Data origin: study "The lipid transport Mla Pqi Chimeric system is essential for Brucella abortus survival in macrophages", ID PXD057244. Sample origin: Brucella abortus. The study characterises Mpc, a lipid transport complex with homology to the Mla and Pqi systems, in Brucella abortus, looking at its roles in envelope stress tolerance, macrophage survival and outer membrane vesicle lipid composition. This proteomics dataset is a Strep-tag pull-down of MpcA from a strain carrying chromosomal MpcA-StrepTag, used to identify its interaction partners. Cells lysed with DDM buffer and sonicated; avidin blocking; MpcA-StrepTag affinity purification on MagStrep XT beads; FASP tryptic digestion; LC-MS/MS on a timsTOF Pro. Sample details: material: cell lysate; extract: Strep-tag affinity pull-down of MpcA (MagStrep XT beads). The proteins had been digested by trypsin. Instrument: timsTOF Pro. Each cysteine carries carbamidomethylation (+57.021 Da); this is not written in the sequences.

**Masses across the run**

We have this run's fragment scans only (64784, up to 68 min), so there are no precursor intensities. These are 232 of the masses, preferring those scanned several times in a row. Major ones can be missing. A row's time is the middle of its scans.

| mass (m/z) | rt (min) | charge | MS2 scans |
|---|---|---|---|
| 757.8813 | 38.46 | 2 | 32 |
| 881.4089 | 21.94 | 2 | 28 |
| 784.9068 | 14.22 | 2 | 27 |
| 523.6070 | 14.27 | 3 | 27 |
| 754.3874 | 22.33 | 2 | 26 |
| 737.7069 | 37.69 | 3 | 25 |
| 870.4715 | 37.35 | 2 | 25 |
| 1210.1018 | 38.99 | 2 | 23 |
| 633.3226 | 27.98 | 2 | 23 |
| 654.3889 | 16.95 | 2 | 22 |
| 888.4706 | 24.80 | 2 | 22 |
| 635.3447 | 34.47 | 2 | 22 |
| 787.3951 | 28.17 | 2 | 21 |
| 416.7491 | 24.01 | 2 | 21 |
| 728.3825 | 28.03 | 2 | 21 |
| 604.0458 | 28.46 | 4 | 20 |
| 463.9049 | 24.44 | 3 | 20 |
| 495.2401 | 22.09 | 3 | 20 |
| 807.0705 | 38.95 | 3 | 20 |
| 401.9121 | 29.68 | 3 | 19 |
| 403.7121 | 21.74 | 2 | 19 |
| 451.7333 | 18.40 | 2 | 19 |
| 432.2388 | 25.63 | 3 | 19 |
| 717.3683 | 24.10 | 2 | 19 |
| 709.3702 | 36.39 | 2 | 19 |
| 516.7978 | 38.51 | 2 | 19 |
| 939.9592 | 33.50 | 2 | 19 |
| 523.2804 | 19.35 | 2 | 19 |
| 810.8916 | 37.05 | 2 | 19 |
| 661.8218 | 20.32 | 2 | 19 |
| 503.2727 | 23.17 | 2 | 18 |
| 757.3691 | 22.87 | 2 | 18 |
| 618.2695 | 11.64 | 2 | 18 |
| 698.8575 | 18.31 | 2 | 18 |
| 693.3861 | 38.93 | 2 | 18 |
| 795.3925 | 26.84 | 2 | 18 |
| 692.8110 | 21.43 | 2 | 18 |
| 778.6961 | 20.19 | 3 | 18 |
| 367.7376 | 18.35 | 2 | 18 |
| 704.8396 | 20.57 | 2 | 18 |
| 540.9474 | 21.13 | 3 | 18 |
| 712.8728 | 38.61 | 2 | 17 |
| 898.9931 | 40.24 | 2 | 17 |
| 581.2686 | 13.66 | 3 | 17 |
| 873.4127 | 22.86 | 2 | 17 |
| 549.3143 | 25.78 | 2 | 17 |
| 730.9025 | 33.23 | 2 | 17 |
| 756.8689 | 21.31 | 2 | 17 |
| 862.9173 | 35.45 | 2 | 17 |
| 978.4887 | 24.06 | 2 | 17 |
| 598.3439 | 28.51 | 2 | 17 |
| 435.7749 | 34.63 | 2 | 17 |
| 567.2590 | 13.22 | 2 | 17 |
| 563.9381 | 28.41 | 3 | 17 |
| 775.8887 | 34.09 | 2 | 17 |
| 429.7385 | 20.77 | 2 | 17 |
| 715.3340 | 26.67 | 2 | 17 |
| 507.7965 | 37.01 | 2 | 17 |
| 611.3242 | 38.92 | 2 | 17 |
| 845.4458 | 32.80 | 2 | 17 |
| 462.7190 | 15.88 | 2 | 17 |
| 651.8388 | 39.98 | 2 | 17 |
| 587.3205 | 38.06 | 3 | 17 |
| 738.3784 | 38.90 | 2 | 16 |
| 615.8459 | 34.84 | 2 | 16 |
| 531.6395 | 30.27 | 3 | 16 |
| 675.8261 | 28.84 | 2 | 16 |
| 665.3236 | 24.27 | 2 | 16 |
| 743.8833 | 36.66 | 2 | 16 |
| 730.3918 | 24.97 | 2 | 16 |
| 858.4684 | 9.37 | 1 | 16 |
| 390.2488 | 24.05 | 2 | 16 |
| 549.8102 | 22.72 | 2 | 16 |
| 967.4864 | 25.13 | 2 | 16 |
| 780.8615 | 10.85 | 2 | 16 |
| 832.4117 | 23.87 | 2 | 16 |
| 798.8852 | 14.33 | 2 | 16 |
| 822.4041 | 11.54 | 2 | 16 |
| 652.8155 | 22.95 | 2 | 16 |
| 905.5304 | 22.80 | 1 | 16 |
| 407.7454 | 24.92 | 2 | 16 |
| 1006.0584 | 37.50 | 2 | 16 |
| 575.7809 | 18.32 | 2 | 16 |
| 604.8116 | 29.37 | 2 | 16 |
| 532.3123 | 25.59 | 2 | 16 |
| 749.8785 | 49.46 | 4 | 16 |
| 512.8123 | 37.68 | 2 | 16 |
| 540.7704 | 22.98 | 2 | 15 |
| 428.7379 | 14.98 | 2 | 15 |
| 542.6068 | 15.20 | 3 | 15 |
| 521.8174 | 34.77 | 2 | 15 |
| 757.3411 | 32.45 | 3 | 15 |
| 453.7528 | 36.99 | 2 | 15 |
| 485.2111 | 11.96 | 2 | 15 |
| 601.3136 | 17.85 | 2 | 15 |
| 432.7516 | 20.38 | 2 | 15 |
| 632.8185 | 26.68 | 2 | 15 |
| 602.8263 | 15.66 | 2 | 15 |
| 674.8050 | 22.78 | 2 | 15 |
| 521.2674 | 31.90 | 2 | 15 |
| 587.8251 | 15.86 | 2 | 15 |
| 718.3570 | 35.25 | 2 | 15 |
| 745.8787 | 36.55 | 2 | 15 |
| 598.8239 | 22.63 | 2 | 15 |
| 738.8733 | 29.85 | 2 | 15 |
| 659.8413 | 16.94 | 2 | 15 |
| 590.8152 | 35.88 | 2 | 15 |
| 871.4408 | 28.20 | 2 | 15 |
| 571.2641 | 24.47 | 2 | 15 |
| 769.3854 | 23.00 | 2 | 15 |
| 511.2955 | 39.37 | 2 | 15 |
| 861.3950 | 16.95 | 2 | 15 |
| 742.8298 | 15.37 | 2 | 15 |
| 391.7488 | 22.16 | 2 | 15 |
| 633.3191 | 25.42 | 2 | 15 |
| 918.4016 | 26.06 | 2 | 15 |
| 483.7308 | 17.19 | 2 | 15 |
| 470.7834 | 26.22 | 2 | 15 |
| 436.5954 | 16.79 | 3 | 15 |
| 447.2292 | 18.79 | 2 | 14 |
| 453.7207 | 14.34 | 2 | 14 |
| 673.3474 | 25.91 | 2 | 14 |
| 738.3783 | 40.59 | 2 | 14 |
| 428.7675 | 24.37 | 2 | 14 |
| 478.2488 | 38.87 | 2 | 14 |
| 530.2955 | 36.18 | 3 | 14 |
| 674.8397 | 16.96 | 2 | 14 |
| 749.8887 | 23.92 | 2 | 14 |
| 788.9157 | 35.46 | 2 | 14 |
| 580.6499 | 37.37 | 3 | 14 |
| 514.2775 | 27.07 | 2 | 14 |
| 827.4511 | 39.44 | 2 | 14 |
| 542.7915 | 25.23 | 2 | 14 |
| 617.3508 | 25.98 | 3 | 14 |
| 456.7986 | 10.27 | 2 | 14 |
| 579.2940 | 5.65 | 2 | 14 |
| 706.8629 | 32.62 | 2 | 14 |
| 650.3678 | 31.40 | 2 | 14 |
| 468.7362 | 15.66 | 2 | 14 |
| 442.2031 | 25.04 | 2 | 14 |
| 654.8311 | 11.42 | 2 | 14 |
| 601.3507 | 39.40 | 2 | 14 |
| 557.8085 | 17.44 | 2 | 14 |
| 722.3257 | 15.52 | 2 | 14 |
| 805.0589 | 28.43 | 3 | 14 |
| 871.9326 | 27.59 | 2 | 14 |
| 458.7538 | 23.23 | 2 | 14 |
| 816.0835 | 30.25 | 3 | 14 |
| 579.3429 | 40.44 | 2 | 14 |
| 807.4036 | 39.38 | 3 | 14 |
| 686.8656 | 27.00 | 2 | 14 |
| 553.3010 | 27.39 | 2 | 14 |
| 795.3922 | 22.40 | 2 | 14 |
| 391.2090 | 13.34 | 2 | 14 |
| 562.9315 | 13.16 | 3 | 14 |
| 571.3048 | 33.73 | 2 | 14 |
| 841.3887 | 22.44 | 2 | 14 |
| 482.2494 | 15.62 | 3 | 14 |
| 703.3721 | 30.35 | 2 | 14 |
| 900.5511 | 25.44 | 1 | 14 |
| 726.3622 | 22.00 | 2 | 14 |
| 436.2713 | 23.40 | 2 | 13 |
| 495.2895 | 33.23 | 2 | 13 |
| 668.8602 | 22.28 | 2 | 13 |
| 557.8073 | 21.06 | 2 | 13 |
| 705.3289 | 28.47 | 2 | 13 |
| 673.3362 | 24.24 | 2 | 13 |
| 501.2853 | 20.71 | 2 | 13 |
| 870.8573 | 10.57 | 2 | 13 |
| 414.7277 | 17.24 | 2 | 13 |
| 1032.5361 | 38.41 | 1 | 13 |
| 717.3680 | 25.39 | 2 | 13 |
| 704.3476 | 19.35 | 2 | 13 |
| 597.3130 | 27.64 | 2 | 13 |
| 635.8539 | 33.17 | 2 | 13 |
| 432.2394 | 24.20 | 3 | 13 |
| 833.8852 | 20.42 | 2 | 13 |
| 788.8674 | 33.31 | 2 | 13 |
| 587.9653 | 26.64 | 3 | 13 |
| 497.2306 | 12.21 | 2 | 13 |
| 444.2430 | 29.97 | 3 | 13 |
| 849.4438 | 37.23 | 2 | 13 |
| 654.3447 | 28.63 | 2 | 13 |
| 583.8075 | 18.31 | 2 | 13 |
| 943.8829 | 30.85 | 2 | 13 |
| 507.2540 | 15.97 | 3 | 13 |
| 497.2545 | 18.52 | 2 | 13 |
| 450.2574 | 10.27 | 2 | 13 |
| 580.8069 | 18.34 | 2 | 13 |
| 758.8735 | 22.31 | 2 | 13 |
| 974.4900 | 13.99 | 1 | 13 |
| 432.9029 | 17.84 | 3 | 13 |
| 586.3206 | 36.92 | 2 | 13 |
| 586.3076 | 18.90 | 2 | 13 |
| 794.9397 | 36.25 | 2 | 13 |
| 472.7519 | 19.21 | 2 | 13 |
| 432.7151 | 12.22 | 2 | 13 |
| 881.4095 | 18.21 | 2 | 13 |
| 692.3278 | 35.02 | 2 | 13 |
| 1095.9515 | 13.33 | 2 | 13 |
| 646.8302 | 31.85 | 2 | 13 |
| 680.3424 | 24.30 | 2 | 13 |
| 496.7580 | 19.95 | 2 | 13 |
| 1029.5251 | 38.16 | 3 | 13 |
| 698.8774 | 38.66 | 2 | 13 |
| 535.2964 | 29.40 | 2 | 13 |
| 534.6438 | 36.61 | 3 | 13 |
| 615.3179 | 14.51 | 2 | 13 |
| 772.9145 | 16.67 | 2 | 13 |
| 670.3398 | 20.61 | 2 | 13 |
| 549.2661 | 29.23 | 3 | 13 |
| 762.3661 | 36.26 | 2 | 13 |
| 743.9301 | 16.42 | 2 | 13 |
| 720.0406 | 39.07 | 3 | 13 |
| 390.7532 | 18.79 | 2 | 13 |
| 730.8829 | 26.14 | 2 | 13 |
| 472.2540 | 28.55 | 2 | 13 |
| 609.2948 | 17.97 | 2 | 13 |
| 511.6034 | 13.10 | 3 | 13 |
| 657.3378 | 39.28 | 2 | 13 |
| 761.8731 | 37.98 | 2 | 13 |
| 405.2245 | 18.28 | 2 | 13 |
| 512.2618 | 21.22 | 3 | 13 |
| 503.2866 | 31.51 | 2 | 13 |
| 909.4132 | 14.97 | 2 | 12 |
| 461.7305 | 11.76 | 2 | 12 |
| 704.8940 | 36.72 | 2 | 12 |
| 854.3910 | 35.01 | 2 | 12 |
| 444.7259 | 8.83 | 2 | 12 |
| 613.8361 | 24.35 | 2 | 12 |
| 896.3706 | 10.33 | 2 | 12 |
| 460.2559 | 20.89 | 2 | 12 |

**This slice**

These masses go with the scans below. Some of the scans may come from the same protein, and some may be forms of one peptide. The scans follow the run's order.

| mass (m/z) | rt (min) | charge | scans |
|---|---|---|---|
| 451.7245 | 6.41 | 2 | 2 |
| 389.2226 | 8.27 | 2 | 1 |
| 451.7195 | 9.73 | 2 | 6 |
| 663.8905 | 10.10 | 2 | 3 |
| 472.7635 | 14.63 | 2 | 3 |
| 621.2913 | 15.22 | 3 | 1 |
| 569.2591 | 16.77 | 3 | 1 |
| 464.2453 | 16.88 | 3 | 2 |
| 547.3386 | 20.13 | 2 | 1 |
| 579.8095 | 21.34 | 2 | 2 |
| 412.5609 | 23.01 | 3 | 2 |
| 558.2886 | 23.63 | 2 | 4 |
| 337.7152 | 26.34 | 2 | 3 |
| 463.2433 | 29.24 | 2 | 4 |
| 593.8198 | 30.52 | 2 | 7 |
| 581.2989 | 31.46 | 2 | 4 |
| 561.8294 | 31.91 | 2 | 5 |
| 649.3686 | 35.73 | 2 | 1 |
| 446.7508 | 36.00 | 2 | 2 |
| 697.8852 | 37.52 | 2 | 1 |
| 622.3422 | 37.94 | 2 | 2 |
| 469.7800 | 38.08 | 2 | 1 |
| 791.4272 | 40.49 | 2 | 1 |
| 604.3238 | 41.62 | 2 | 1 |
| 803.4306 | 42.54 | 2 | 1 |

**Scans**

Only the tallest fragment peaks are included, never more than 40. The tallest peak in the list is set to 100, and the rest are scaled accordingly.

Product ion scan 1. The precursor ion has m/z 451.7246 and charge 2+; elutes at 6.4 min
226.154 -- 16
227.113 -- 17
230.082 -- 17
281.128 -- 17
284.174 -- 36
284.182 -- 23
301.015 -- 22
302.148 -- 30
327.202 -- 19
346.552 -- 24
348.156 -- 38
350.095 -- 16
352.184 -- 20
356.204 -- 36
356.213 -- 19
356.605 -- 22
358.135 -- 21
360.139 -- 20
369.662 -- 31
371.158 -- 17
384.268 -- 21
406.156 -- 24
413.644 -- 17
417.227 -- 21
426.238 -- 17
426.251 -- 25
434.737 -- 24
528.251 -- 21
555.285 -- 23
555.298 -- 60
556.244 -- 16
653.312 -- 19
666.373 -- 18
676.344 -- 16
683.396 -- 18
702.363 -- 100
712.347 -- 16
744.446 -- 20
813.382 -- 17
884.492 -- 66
Rank 1: AEFEAAHK
Probability: 99%
From: Hydantoinase/oxoprolinase family protein (BruAb2_0548, Q578G9)
Labelled peaks: {"y2": 284.174, "b3": 348.156, "b7-H2O++": 369.662, "y4": 426.251, "y5": 555.285, "y6": 702.363, "y7-H2O": 813.382}

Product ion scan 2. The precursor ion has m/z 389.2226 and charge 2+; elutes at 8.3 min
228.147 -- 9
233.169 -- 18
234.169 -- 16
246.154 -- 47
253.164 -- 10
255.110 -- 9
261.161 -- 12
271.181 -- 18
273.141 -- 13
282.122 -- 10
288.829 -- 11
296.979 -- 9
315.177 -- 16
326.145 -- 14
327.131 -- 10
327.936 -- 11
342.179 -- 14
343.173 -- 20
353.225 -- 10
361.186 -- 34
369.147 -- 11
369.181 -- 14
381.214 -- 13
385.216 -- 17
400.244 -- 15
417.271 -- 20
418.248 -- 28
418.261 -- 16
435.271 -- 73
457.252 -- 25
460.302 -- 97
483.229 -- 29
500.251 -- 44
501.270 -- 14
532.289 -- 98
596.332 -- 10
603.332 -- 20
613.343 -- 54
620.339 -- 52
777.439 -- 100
Rank 1: unassigned

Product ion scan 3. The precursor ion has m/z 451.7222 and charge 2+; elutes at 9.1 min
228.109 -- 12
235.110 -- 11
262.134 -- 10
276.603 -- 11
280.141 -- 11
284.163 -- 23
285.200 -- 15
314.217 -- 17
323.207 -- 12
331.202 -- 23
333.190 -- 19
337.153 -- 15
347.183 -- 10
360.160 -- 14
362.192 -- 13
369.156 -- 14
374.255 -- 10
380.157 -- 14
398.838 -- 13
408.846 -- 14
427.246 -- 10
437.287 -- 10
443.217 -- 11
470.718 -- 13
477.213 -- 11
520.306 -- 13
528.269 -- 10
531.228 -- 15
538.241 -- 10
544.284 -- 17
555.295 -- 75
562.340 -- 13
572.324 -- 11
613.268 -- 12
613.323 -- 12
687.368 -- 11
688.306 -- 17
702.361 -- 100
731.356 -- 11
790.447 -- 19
Rank 1: AEFEAAHK
Probability: 90%
From: Hydantoinase/oxoprolinase family protein (BruAb2_0548, Q578G9)
Labelled peaks: {"int(AAH)": 280.141, "parent-NH3++": 443.217, "y5": 555.295, "y6": 702.361}

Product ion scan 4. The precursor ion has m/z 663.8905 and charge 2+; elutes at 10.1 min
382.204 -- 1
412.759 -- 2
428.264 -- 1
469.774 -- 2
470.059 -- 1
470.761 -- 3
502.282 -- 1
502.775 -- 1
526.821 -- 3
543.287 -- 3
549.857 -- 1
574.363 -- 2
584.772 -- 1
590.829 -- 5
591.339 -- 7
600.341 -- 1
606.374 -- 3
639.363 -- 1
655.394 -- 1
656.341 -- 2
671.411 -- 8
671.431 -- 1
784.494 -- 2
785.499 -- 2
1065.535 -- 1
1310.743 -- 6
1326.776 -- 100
Rank 1: GQTVTGPAIIIEK
Probability: 55%
Other contenders: something unlisted (prob. 45%)
From: Hydantoinase/oxoprolinase family protein (BruAb2_0548, Q578G9), if the peptide is right
Labelled peaks: no ion series assigned

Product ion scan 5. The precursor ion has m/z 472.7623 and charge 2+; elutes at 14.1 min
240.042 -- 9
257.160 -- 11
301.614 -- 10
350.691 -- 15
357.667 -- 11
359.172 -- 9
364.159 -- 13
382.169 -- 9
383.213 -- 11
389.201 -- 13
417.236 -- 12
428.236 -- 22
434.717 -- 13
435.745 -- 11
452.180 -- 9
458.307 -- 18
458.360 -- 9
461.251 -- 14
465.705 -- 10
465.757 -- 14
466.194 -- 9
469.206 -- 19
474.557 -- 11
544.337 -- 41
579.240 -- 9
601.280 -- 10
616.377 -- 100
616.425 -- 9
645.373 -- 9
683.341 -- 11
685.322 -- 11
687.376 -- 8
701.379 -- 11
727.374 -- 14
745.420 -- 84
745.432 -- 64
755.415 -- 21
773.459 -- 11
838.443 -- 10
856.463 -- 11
Rank 1: not identified

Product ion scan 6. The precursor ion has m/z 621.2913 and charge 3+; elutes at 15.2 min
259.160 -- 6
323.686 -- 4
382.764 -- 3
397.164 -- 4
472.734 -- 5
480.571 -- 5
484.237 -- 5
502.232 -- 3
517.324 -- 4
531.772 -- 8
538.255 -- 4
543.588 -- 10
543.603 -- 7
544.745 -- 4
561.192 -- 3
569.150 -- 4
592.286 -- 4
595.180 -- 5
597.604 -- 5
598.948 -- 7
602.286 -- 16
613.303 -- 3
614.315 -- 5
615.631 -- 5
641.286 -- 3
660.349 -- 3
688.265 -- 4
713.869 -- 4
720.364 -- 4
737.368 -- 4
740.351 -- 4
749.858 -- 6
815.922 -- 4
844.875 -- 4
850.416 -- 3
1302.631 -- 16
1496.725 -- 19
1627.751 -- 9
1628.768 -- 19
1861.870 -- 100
Rank 1: AYMGHVQDNAEESVRR
Probability: 99%
From: Hydantoinase/oxoprolinase family protein (BruAb2_0548, Q578G9)
Labelled peaks: {"y4++": 259.160, "y5++": 323.686, "y4": 517.324, "y9++": 538.255, "y10++": 602.286, "b6-H2O": 641.286, "y12++": 720.364, "y13-NH3++": 740.351, "y11": 1302.631, "y13": 1496.725, "y14": 1627.751}

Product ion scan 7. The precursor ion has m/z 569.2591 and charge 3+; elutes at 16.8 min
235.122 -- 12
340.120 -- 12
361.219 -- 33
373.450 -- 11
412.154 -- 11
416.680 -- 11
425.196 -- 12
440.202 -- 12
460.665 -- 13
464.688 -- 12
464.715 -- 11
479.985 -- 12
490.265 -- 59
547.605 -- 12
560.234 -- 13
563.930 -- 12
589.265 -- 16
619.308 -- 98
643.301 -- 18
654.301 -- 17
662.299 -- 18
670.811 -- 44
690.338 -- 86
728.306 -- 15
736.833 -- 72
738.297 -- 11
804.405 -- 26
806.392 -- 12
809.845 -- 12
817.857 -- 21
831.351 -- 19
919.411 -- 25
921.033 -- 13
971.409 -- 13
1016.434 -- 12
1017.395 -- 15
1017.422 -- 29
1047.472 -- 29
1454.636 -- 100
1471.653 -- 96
Rank 1: AYMGHVQDNAEESVR
Probability: 99%
From: Hydantoinase/oxoprolinase family protein (BruAb2_0548, Q578G9)
Labelled peaks: {"y3": 361.219, "int(MGHV)": 425.196, "y4": 490.265, "b5": 560.234, "y5": 619.308, "y12-NH3++": 662.299, "y12++": 670.811, "y6": 690.338, "y14++": 817.857, "y8": 919.411, "b9": 1016.434, "y9": 1047.472, "y13-NH3": 1454.636, "y13": 1471.653}

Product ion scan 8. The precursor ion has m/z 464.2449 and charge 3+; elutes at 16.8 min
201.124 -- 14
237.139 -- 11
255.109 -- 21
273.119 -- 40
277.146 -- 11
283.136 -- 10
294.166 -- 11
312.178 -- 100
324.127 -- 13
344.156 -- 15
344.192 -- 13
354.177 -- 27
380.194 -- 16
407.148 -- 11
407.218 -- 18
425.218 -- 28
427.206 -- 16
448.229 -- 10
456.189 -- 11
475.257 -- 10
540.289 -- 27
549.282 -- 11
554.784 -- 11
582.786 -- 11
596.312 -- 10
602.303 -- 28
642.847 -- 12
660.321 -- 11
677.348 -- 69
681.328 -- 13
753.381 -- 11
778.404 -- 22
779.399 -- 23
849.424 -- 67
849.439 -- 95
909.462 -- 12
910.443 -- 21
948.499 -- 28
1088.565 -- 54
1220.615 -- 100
Rank 1: GLGGGTVATHLDHR
Probability: 99%
From: 3-phosphoshikimate 1-carboxyvinyltransferase (aroA, P0C100)
Labelled peaks: {"int(TV)": 201.124, "int(GGGT)": 273.119, "y2-H2O": 294.166, "y2": 312.178, "y7++": 425.218, "y3": 427.206, "y4": 540.289, "y12-NH3++": 602.303, "y5-NH3": 660.321, "y5": 677.348, "y6": 778.404, "y7": 849.439, "y8": 948.499, "y10-H2O": 1088.565, "y12": 1220.615}

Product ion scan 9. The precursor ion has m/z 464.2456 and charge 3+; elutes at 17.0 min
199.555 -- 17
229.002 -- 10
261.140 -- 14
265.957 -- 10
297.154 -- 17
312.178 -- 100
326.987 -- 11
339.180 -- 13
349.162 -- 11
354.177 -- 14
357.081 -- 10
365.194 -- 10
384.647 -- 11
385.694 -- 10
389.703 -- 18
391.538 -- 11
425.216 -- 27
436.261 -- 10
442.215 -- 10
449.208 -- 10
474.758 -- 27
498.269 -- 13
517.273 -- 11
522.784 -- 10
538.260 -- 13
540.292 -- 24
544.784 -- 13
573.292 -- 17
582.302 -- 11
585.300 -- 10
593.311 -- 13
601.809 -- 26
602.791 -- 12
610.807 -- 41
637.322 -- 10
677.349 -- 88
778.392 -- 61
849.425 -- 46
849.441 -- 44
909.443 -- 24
Same precursor as scan 8 and at about the same time. The peaks in common include scan 8's y2, y4, y5, y6, y7 and y7++.
Rank 1: GLGGGTVATHLDHR
Probability: 99%
From: 3-phosphoshikimate 1-carboxyvinyltransferase (aroA, P0C100)
Labelled peaks: {"y2": 312.178, "y5++": 339.180, "y6++": 389.703, "y7++": 425.216, "y8++": 474.758, "y4": 540.292, "y10-H2O++": 544.784, "y11-H2O++": 573.292, "y11++": 582.302, "y12-H2O++": 601.809, "y12++": 610.807, "y5": 677.349, "y6": 778.392, "y7": 849.425}

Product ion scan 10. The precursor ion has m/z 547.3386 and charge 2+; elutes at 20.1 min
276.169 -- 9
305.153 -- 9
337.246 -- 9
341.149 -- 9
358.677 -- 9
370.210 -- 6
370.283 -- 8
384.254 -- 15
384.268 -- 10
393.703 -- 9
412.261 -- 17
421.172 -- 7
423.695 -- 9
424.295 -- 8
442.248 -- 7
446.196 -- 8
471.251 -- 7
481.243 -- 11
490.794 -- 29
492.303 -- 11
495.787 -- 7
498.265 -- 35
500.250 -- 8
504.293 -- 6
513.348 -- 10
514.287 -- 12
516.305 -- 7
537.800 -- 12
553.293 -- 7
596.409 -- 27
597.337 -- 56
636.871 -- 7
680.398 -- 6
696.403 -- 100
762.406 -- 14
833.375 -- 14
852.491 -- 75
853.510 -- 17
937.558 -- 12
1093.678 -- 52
Rank 1: LKGVVVPPER
Probability: 99%
From: 3-phosphoshikimate 1-carboxyvinyltransferase (aroA, P0C100)
Labelled peaks: {"y4-NH3": 481.243, "y9++": 490.794, "y4": 498.265, "b6": 596.409, "y5": 597.337, "y6": 696.403, "y8": 852.491}

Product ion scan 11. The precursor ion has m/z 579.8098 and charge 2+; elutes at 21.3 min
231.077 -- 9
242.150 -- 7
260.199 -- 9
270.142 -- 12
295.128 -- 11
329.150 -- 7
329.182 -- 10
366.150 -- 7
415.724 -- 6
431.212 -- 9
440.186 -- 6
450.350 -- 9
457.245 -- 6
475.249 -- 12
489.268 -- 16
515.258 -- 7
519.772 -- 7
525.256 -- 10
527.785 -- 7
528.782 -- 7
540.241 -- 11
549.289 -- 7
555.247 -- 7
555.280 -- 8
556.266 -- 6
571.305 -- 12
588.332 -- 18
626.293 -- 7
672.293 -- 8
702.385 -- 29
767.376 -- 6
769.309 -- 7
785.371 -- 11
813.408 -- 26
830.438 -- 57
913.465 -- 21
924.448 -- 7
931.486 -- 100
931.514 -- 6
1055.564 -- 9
Rank 1: NLTQNVNDLK
Probability: 99%
From: Hydantoinase/oxoprolinase family protein (BruAb2_0548, Q578G9)
Labelled peaks: {"y2": 260.199, "b3": 329.182, "y7++": 415.724, "b4": 457.245, "y4": 489.268, "parent-NH3++": 571.305, "y5": 588.332, "y6": 702.385, "b7-NH3": 767.376, "y7-NH3": 813.408, "y7": 830.438, "y8-H2O": 913.465, "y8": 931.486}

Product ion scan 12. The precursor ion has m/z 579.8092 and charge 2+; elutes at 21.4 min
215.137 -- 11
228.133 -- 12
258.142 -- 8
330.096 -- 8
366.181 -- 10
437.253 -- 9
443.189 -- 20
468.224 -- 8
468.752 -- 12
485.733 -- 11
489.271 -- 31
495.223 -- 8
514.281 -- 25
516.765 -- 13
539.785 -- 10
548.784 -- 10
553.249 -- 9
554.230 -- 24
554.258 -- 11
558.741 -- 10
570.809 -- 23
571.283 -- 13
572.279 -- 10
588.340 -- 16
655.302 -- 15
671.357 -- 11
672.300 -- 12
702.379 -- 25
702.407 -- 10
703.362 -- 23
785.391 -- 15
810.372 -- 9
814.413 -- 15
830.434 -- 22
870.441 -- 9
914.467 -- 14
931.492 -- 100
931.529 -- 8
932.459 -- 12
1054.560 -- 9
The same precursor as scan 11 and at about the same time. The peaks in common include scan 11's y4, y5, y6, y7 and y8.
Rank 1: NLTQNVNDLK
Probability: 99%
From: Hydantoinase/oxoprolinase family protein (BruAb2_0548, Q578G9)
Labelled peaks: {"int(LT)": 215.137, "b2": 228.133, "int(NVND)": 443.189, "y4": 489.271, "y9-NH3++": 514.281, "b5-NH3": 554.258, "parent-H2O++": 570.809, "b5": 571.283, "y5": 588.340, "y6": 702.379, "y7": 830.434, "y8-NH3": 914.467, "y8": 931.492}

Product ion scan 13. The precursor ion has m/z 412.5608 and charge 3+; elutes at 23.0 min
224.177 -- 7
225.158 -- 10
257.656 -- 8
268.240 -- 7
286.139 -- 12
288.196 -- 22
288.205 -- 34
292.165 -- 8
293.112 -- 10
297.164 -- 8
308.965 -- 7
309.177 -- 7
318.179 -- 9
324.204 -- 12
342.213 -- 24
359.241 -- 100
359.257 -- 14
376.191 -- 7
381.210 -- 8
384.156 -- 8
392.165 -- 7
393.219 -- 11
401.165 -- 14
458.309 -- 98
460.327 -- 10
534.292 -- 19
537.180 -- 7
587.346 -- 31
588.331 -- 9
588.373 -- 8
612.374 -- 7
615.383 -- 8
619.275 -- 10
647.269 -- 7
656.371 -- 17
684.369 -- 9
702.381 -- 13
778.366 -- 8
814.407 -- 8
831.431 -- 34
Rank 1: not identified

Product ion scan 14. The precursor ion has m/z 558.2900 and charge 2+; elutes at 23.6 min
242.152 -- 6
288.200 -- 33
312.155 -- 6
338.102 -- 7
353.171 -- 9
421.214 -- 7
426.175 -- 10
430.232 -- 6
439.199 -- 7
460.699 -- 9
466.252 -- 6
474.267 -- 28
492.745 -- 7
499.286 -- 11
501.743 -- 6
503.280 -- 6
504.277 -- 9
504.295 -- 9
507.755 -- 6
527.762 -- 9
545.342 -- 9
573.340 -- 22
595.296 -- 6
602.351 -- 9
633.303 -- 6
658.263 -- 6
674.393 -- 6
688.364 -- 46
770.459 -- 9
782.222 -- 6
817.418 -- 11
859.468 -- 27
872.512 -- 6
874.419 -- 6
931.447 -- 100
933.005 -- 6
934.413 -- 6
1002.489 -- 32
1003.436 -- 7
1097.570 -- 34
Rank 1: LAGGEDVADLR
Probability: 99%
From: 3-phosphoshikimate 1-carboxyvinyltransferase (aroA, P0C100)
Labelled peaks: {"b3": 242.152, "y2": 288.200, "y4": 474.267, "y10-H2O++": 492.745, "y10++": 501.743, "y5": 573.340, "y6": 688.364, "y7": 817.418, "y8": 874.419, "y9": 931.447, "y10": 1002.489}

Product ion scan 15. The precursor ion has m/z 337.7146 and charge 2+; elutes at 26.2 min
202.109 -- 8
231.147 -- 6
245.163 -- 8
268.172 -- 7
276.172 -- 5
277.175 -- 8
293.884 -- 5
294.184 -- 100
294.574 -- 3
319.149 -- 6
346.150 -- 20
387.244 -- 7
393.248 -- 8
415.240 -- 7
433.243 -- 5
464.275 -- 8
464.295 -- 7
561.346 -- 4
Rank 1: no confident match

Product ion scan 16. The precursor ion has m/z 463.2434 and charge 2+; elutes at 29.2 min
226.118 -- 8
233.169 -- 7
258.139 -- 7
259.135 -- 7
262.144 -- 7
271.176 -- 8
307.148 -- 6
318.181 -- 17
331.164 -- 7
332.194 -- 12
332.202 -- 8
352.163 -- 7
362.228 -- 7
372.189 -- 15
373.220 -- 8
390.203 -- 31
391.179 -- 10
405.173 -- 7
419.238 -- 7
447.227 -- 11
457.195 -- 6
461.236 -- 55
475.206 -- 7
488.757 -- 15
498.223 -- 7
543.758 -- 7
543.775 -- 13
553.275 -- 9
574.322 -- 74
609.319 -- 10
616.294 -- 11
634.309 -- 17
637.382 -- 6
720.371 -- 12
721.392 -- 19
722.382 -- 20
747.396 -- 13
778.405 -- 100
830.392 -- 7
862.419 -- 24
Rank 1: FGFIAENK
Probability: 99%
From: Hydantoinase/oxoprolinase family protein (BruAb2_0548, Q578G9)
Labelled peaks: {"int(GFI)": 318.181, "b3": 352.163, "y3-H2O": 372.189, "y3": 390.203, "y4": 461.236, "y5": 574.322, "y6": 721.392, "y7": 778.405}

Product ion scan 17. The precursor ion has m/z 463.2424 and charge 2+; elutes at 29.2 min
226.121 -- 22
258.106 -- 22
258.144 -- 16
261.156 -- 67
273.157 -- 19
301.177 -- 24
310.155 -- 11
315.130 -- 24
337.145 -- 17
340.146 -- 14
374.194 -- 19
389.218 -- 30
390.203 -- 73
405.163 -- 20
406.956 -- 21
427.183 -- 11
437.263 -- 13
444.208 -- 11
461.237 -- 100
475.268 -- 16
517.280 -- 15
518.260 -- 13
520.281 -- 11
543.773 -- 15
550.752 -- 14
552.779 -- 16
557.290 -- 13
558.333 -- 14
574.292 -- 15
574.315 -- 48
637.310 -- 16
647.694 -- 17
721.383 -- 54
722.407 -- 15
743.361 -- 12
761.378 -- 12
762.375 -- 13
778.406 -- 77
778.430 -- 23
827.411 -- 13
The same precursor as scan 16 and at about the same time. The peaks in common include that scan's y3, y4, y5, y6 and y7.
Rank 1: FGFIAENK
Probability: 99%
From: Hydantoinase/oxoprolinase family protein (BruAb2_0548, Q578G9)
Labelled peaks: {"y2": 261.156, "int(AEN)": 315.130, "int(GFIA)": 389.218, "y3": 390.203, "y4-NH3": 444.208, "y4": 461.237, "y5-NH3": 557.290, "y5": 574.315, "y6": 721.383, "y7-NH3": 761.378, "y7": 778.406}

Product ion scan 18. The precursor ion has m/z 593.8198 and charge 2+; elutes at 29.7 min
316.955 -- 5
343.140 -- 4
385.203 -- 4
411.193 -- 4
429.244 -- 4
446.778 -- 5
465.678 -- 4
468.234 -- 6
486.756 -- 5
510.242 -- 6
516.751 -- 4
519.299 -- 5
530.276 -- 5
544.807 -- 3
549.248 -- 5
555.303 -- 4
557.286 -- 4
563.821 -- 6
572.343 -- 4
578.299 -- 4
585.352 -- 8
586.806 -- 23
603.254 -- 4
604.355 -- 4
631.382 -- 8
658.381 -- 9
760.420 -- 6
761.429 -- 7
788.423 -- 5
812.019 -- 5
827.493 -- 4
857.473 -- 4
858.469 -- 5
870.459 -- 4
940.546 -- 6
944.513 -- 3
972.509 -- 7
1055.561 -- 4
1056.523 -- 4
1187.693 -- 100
Rank 1: LTDPEILETR
Probability: 90%
From: Hydantoinase/oxoprolinase family protein (BruAb2_0548, Q578G9)
Labelled peaks: {"y7++": 429.244, "y8++": 486.756, "y5": 631.382, "y6": 760.420, "y7": 857.473, "y8": 972.509, "y9-H2O": 1055.561, "y9-NH3": 1056.523}

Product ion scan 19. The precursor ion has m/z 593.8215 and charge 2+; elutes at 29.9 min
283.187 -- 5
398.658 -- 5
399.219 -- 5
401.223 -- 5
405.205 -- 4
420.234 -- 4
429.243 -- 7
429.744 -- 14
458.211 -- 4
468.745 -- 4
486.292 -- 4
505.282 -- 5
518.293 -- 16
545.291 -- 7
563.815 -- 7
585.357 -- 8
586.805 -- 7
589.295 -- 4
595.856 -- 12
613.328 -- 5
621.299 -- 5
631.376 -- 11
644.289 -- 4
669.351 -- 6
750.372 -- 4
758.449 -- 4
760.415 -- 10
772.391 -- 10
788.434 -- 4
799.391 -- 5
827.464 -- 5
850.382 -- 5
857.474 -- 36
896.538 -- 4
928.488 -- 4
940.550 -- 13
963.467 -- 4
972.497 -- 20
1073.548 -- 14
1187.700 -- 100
Same precursor as scan 18 and at about the same time. Recurring here: that scan's y5, y6, y7, y7++ and y8.
Rank 1: LTDPEILETR
Probability: 99%
From: Hydantoinase/oxoprolinase family protein (BruAb2_0548, Q578G9)
Labelled peaks: {"y3": 405.205, "y7-H2O++": 420.234, "y7++": 429.243, "y4": 518.293, "y5": 631.376, "b6": 669.351, "y6": 760.415, "y7": 857.474, "y8": 972.497, "y9": 1073.548}

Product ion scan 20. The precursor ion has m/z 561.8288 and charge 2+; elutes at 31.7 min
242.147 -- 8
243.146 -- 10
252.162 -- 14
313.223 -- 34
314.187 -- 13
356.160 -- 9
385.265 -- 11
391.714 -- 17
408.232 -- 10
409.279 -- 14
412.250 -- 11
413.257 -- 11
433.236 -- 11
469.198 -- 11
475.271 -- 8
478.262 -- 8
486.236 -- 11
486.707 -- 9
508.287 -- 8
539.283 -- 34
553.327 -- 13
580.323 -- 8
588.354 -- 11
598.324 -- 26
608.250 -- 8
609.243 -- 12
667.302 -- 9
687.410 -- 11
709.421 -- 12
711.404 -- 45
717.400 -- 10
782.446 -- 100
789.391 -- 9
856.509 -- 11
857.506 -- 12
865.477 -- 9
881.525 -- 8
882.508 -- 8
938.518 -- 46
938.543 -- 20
Rank 1: ALGVALDPAAPK
Probability: 90%
From: Hydantoinase/oxoprolinase family protein (BruAb2_0548, Q578G9)
Labelled peaks: {"b3": 242.147, "b5": 412.250, "parent-NH3++": 553.327, "y6-H2O": 580.323, "y6": 598.324, "y7": 711.404, "y8": 782.446, "y9": 881.525, "y10": 938.543}

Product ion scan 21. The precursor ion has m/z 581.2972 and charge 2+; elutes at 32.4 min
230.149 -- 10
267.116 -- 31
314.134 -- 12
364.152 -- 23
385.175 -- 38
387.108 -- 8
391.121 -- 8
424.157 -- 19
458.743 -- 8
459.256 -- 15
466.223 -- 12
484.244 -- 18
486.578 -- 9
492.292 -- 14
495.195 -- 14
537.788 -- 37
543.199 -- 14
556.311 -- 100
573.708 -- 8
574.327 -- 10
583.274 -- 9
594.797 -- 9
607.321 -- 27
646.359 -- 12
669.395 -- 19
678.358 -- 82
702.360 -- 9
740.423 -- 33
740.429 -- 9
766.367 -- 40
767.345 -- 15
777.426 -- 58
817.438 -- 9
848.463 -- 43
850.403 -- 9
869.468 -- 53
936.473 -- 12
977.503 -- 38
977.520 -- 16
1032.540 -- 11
Rank 1: SPEAVADGFIR
Probability: 99%
From: Hydantoinase/oxoprolinase family protein (BruAb2_0548, Q578G9)
Labelled peaks: {"b3": 314.134, "b4": 385.175, "b5-H2O": 466.223, "b5": 484.244, "y4": 492.292, "y10++": 537.788, "int(PEAVAD)": 583.274, "y5": 607.321, "y6": 678.358, "y7": 777.426, "y8": 848.463, "y9": 977.503}
Probably co-isolated: MYEALPTGPGK (2+), giving b3 424.157, y5 459.256, b4 495.195, y6 556.311, y7 669.395, y8 740.429, y9 869.468, y10 1032.540

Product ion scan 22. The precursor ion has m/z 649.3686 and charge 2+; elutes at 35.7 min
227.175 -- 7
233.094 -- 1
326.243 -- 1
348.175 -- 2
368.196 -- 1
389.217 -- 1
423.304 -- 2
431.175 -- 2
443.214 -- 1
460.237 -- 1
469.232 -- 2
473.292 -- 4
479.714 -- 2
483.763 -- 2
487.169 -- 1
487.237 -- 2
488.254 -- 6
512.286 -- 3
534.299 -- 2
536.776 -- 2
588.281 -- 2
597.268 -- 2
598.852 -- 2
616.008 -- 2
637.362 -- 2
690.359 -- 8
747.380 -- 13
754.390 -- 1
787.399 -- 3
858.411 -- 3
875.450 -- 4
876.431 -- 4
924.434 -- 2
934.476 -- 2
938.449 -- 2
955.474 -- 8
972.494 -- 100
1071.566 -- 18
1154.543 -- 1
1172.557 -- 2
Rank 1: IIVPQGSMLSPR
Probability: 90%
From: Hydantoinase/oxoprolinase family protein (BruAb2_0548, Q578G9)
Labelled peaks: {"b2": 227.175, "b3": 326.243, "b4": 423.304, "y6": 690.359, "y7": 747.380, "y8-NH3": 858.411, "y8": 875.450, "y9-NH3": 955.474, "y9": 972.494, "y10": 1071.566}

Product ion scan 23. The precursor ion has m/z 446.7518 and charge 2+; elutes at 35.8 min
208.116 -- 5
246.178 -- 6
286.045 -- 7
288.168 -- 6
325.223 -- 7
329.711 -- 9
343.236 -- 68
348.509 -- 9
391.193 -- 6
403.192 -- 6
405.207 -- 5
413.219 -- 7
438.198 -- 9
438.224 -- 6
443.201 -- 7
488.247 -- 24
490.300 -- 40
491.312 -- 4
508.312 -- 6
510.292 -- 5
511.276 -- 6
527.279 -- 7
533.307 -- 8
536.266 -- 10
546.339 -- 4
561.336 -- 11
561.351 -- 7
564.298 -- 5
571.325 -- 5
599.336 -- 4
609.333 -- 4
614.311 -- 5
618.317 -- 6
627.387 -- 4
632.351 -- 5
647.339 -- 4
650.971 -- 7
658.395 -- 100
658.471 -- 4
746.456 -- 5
Rank 1: SFPAFPVK
Probability: 99%
From: Endoribonuclease YbeY (ybeY, Q57AA9)
Labelled peaks: {"y2": 246.178, "y3-H2O": 325.223, "y3": 343.236, "b4": 403.192, "int(PAFP)": 413.219, "y4": 490.300, "y5": 561.336, "y6": 658.395}

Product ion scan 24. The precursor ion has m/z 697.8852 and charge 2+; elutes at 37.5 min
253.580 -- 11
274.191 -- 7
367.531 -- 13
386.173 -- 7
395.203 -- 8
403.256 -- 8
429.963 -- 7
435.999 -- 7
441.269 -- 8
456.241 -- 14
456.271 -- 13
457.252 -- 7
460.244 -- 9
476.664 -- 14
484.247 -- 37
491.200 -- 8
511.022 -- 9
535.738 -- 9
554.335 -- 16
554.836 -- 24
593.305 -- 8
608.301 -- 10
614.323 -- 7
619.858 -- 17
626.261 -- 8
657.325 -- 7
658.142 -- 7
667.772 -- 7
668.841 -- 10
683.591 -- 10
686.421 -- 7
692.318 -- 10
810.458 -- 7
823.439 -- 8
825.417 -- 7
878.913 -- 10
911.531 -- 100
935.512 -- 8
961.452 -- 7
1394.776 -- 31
Rank 1: TGEPVPAGIIGEVR
Probability: 90%
From: Hydantoinase/oxoprolinase family protein (BruAb2_0548, Q578G9)
Labelled peaks: {"y2": 274.191, "y9++": 456.271, "y4": 460.244, "b5": 484.247, "y11++": 554.335, "y6": 686.421, "y9": 911.531, "b10": 935.512, "parent": 1394.776}

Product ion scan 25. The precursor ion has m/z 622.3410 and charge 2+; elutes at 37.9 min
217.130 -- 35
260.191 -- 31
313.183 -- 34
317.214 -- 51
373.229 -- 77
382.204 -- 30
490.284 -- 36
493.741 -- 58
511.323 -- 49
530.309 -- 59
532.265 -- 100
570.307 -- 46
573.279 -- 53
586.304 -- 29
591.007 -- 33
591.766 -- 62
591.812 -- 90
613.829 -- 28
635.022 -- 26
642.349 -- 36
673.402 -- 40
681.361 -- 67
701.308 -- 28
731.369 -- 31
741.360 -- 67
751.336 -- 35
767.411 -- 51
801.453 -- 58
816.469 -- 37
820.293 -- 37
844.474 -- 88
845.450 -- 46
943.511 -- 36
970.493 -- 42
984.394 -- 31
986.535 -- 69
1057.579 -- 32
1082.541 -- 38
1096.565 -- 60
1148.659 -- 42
Rank 1: SVAAAWNNLGLK
Probability: 90%
From: Endoribonuclease YbeY (ybeY, Q57AA9)
Labelled peaks: {"y3": 317.214, "b5-H2O": 382.204, "y11-NH3++": 570.307, "b6": 586.304, "parent-NH3++": 613.829, "y7": 844.474, "y9": 986.535, "y10": 1057.579}

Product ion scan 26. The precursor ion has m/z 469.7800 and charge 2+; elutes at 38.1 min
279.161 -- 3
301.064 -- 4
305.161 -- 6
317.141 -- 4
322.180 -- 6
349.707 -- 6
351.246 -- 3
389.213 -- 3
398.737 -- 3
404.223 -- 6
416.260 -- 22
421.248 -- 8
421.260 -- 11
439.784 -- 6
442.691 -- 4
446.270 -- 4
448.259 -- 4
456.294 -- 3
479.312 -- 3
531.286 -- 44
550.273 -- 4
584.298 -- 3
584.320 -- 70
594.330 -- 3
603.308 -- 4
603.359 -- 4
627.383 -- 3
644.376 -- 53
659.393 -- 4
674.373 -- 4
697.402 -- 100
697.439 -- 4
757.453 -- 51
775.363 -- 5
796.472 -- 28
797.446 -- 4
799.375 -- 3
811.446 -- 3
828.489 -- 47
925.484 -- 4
Rank 1: AAVLYVFR
Probability: 70%
Other contenders: something unlisted (prob. 30%)
From: Hydantoinase/oxoprolinase family protein (BruAb2_0548, Q578G9), if the peptide is right
Labelled peaks: {"y2-NH3": 305.161, "y6++": 398.737, "y3-NH3": 404.223, "y3": 421.260, "y4": 584.320, "y5": 697.402, "y6": 796.472}

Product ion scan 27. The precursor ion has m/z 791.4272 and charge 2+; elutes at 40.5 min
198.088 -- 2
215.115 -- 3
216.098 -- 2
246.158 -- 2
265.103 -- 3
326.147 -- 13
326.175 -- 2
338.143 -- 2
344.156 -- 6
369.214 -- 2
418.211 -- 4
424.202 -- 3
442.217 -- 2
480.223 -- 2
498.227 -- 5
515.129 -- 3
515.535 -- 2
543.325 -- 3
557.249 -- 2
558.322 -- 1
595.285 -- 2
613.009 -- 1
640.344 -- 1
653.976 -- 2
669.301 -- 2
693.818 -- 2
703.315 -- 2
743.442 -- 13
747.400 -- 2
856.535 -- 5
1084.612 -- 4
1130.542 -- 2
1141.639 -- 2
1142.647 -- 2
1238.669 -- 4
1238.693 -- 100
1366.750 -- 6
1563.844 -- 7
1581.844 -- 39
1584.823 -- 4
Rank 1: AGSQPGPMLGDIVIAR
Probability: 99%
From: Endoribonuclease YbeY (ybeY, Q57AA9)
Labelled peaks: {"b3-H2O": 198.088, "b3": 216.098, "y2": 246.158, "b4-H2O": 326.147, "b4": 344.156, "b6-H2O": 480.223, "b6": 498.227, "b7": 595.285, "y7": 743.442, "y15-NH3++": 747.400, "y10": 1084.612, "y11": 1141.639, "y11 iso1": 1142.647, "y12": 1238.693, "y13": 1366.750, "parent": 1581.844}

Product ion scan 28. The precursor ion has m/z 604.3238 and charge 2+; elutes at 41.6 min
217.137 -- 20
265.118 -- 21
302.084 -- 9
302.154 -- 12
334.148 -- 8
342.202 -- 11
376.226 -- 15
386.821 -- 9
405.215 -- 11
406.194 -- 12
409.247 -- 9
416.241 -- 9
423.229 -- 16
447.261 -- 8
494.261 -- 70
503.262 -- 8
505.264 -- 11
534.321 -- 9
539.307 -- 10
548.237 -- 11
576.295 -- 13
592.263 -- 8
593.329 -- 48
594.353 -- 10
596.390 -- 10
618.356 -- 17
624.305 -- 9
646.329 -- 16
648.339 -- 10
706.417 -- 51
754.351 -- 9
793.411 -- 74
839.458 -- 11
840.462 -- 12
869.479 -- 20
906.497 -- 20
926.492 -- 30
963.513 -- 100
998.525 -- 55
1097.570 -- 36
Rank 1: MIGLFGEDVVK
Probability: 90%
From: Hydantoinase/oxoprolinase family protein (BruAb2_0548, Q578G9)
Labelled peaks: {"a2": 217.137, "b3": 302.154, "y7": 793.411, "y8": 906.497, "y9": 963.513}

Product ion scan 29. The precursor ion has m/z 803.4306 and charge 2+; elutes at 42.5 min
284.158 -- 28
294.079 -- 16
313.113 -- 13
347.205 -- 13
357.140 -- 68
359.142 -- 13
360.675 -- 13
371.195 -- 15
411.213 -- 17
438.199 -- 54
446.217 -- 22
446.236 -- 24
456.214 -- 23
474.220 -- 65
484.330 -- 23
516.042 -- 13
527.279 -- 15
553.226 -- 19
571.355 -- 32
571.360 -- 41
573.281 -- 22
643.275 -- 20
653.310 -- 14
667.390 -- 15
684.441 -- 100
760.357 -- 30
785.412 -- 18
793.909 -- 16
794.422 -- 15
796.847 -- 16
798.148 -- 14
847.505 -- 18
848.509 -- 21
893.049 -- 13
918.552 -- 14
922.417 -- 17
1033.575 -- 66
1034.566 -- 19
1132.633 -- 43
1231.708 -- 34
Rank 1: GDTTVVDAYLSPVLR
Probability: 99%
From: Hydantoinase/oxoprolinase family protein (BruAb2_0548, Q578G9)
Labelled peaks: {"b4-H2O": 357.140, "b5-H2O": 456.214, "b5": 474.220, "y4": 484.330, "y5": 571.355, "b6": 573.281, "y6": 684.441, "parent-H2O++": 794.422, "y7": 847.505, "y8": 918.552, "b9": 922.417, "y9": 1033.575, "y10": 1132.633, "y11": 1231.708}

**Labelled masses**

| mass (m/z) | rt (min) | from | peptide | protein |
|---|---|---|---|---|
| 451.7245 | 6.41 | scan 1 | AEFEAAHK | Hydantoinase/oxoprolinase family protein (Q578G9) |
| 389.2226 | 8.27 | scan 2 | unlabelled | - |
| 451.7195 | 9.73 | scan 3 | AEFEAAHK | Hydantoinase/oxoprolinase family protein (Q578G9) |
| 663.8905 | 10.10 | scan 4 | GQTVTGPAIIIEK (uncertain) | Hydantoinase/oxoprolinase family protein (Q578G9), if the peptide is right |
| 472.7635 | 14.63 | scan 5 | unlabelled | - |
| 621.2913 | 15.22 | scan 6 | AYMGHVQDNAEESVRR | Hydantoinase/oxoprolinase family protein (Q578G9) |
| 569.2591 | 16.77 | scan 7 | AYMGHVQDNAEESVR | Hydantoinase/oxoprolinase family protein (Q578G9) |
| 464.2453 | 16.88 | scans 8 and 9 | GLGGGTVATHLDHR | aroA |
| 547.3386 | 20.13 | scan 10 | LKGVVVPPER | aroA |
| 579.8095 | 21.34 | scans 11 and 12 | NLTQNVNDLK | Hydantoinase/oxoprolinase family protein (Q578G9) |
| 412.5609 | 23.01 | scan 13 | unlabelled | - |
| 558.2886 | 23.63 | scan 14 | LAGGEDVADLR | aroA |
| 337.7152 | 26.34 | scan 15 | unlabelled | - |
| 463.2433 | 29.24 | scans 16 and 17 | FGFIAENK | Hydantoinase/oxoprolinase family protein (Q578G9) |
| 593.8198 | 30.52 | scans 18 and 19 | LTDPEILETR | Hydantoinase/oxoprolinase family protein (Q578G9) |
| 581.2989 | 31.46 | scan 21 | SPEAVADGFIR | Hydantoinase/oxoprolinase family protein (Q578G9) |
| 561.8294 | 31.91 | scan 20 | ALGVALDPAAPK | Hydantoinase/oxoprolinase family protein (Q578G9) |
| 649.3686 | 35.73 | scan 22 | IIVPQGSMLSPR | Hydantoinase/oxoprolinase family protein (Q578G9) |
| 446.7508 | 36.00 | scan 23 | SFPAFPVK | ybeY |
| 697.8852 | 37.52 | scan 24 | TGEPVPAGIIGEVR | Hydantoinase/oxoprolinase family protein (Q578G9) |
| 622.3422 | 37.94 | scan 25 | SVAAAWNNLGLK | ybeY |
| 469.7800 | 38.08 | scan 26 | AAVLYVFR (uncertain) | Hydantoinase/oxoprolinase family protein (Q578G9), if the peptide is right |
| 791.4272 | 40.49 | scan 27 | AGSQPGPMLGDIVIAR | ybeY |
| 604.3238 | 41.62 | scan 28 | MIGLFGEDVVK | Hydantoinase/oxoprolinase family protein (Q578G9) |
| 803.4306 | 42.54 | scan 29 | GDTTVVDAYLSPVLR | Hydantoinase/oxoprolinase family protein (Q578G9) |

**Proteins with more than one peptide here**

- Scans 1, 3, 6, 7, 11, 12, 16, 17, 18, 19, 20, 21, 22, 24, 28 and 29: 12 peptides of Hydantoinase/oxoprolinase family protein (BruAb2_0548, Q578G9). These scans cover residues 56-69, 206-220, 412-422, 497-508, 569-576, 579-586, 871-880, 896-922, 1005-1016 and 1091-1100 of its 1203 residues. Scans 4 and 26 may belong here too.
- Scans 8, 9, 10 and 14: 3 peptides of 3-phosphoshikimate 1-carboxyvinyltransferase (aroA, P0C100). These scans cover residues 295-305, 311-320 and 389-402 of its 450 residues.
- Scans 23, 25 and 27: 3 peptides of Endoribonuclease YbeY (ybeY, Q57AA9). These scans cover residues 30-41 and 75-98 of its 168 residues.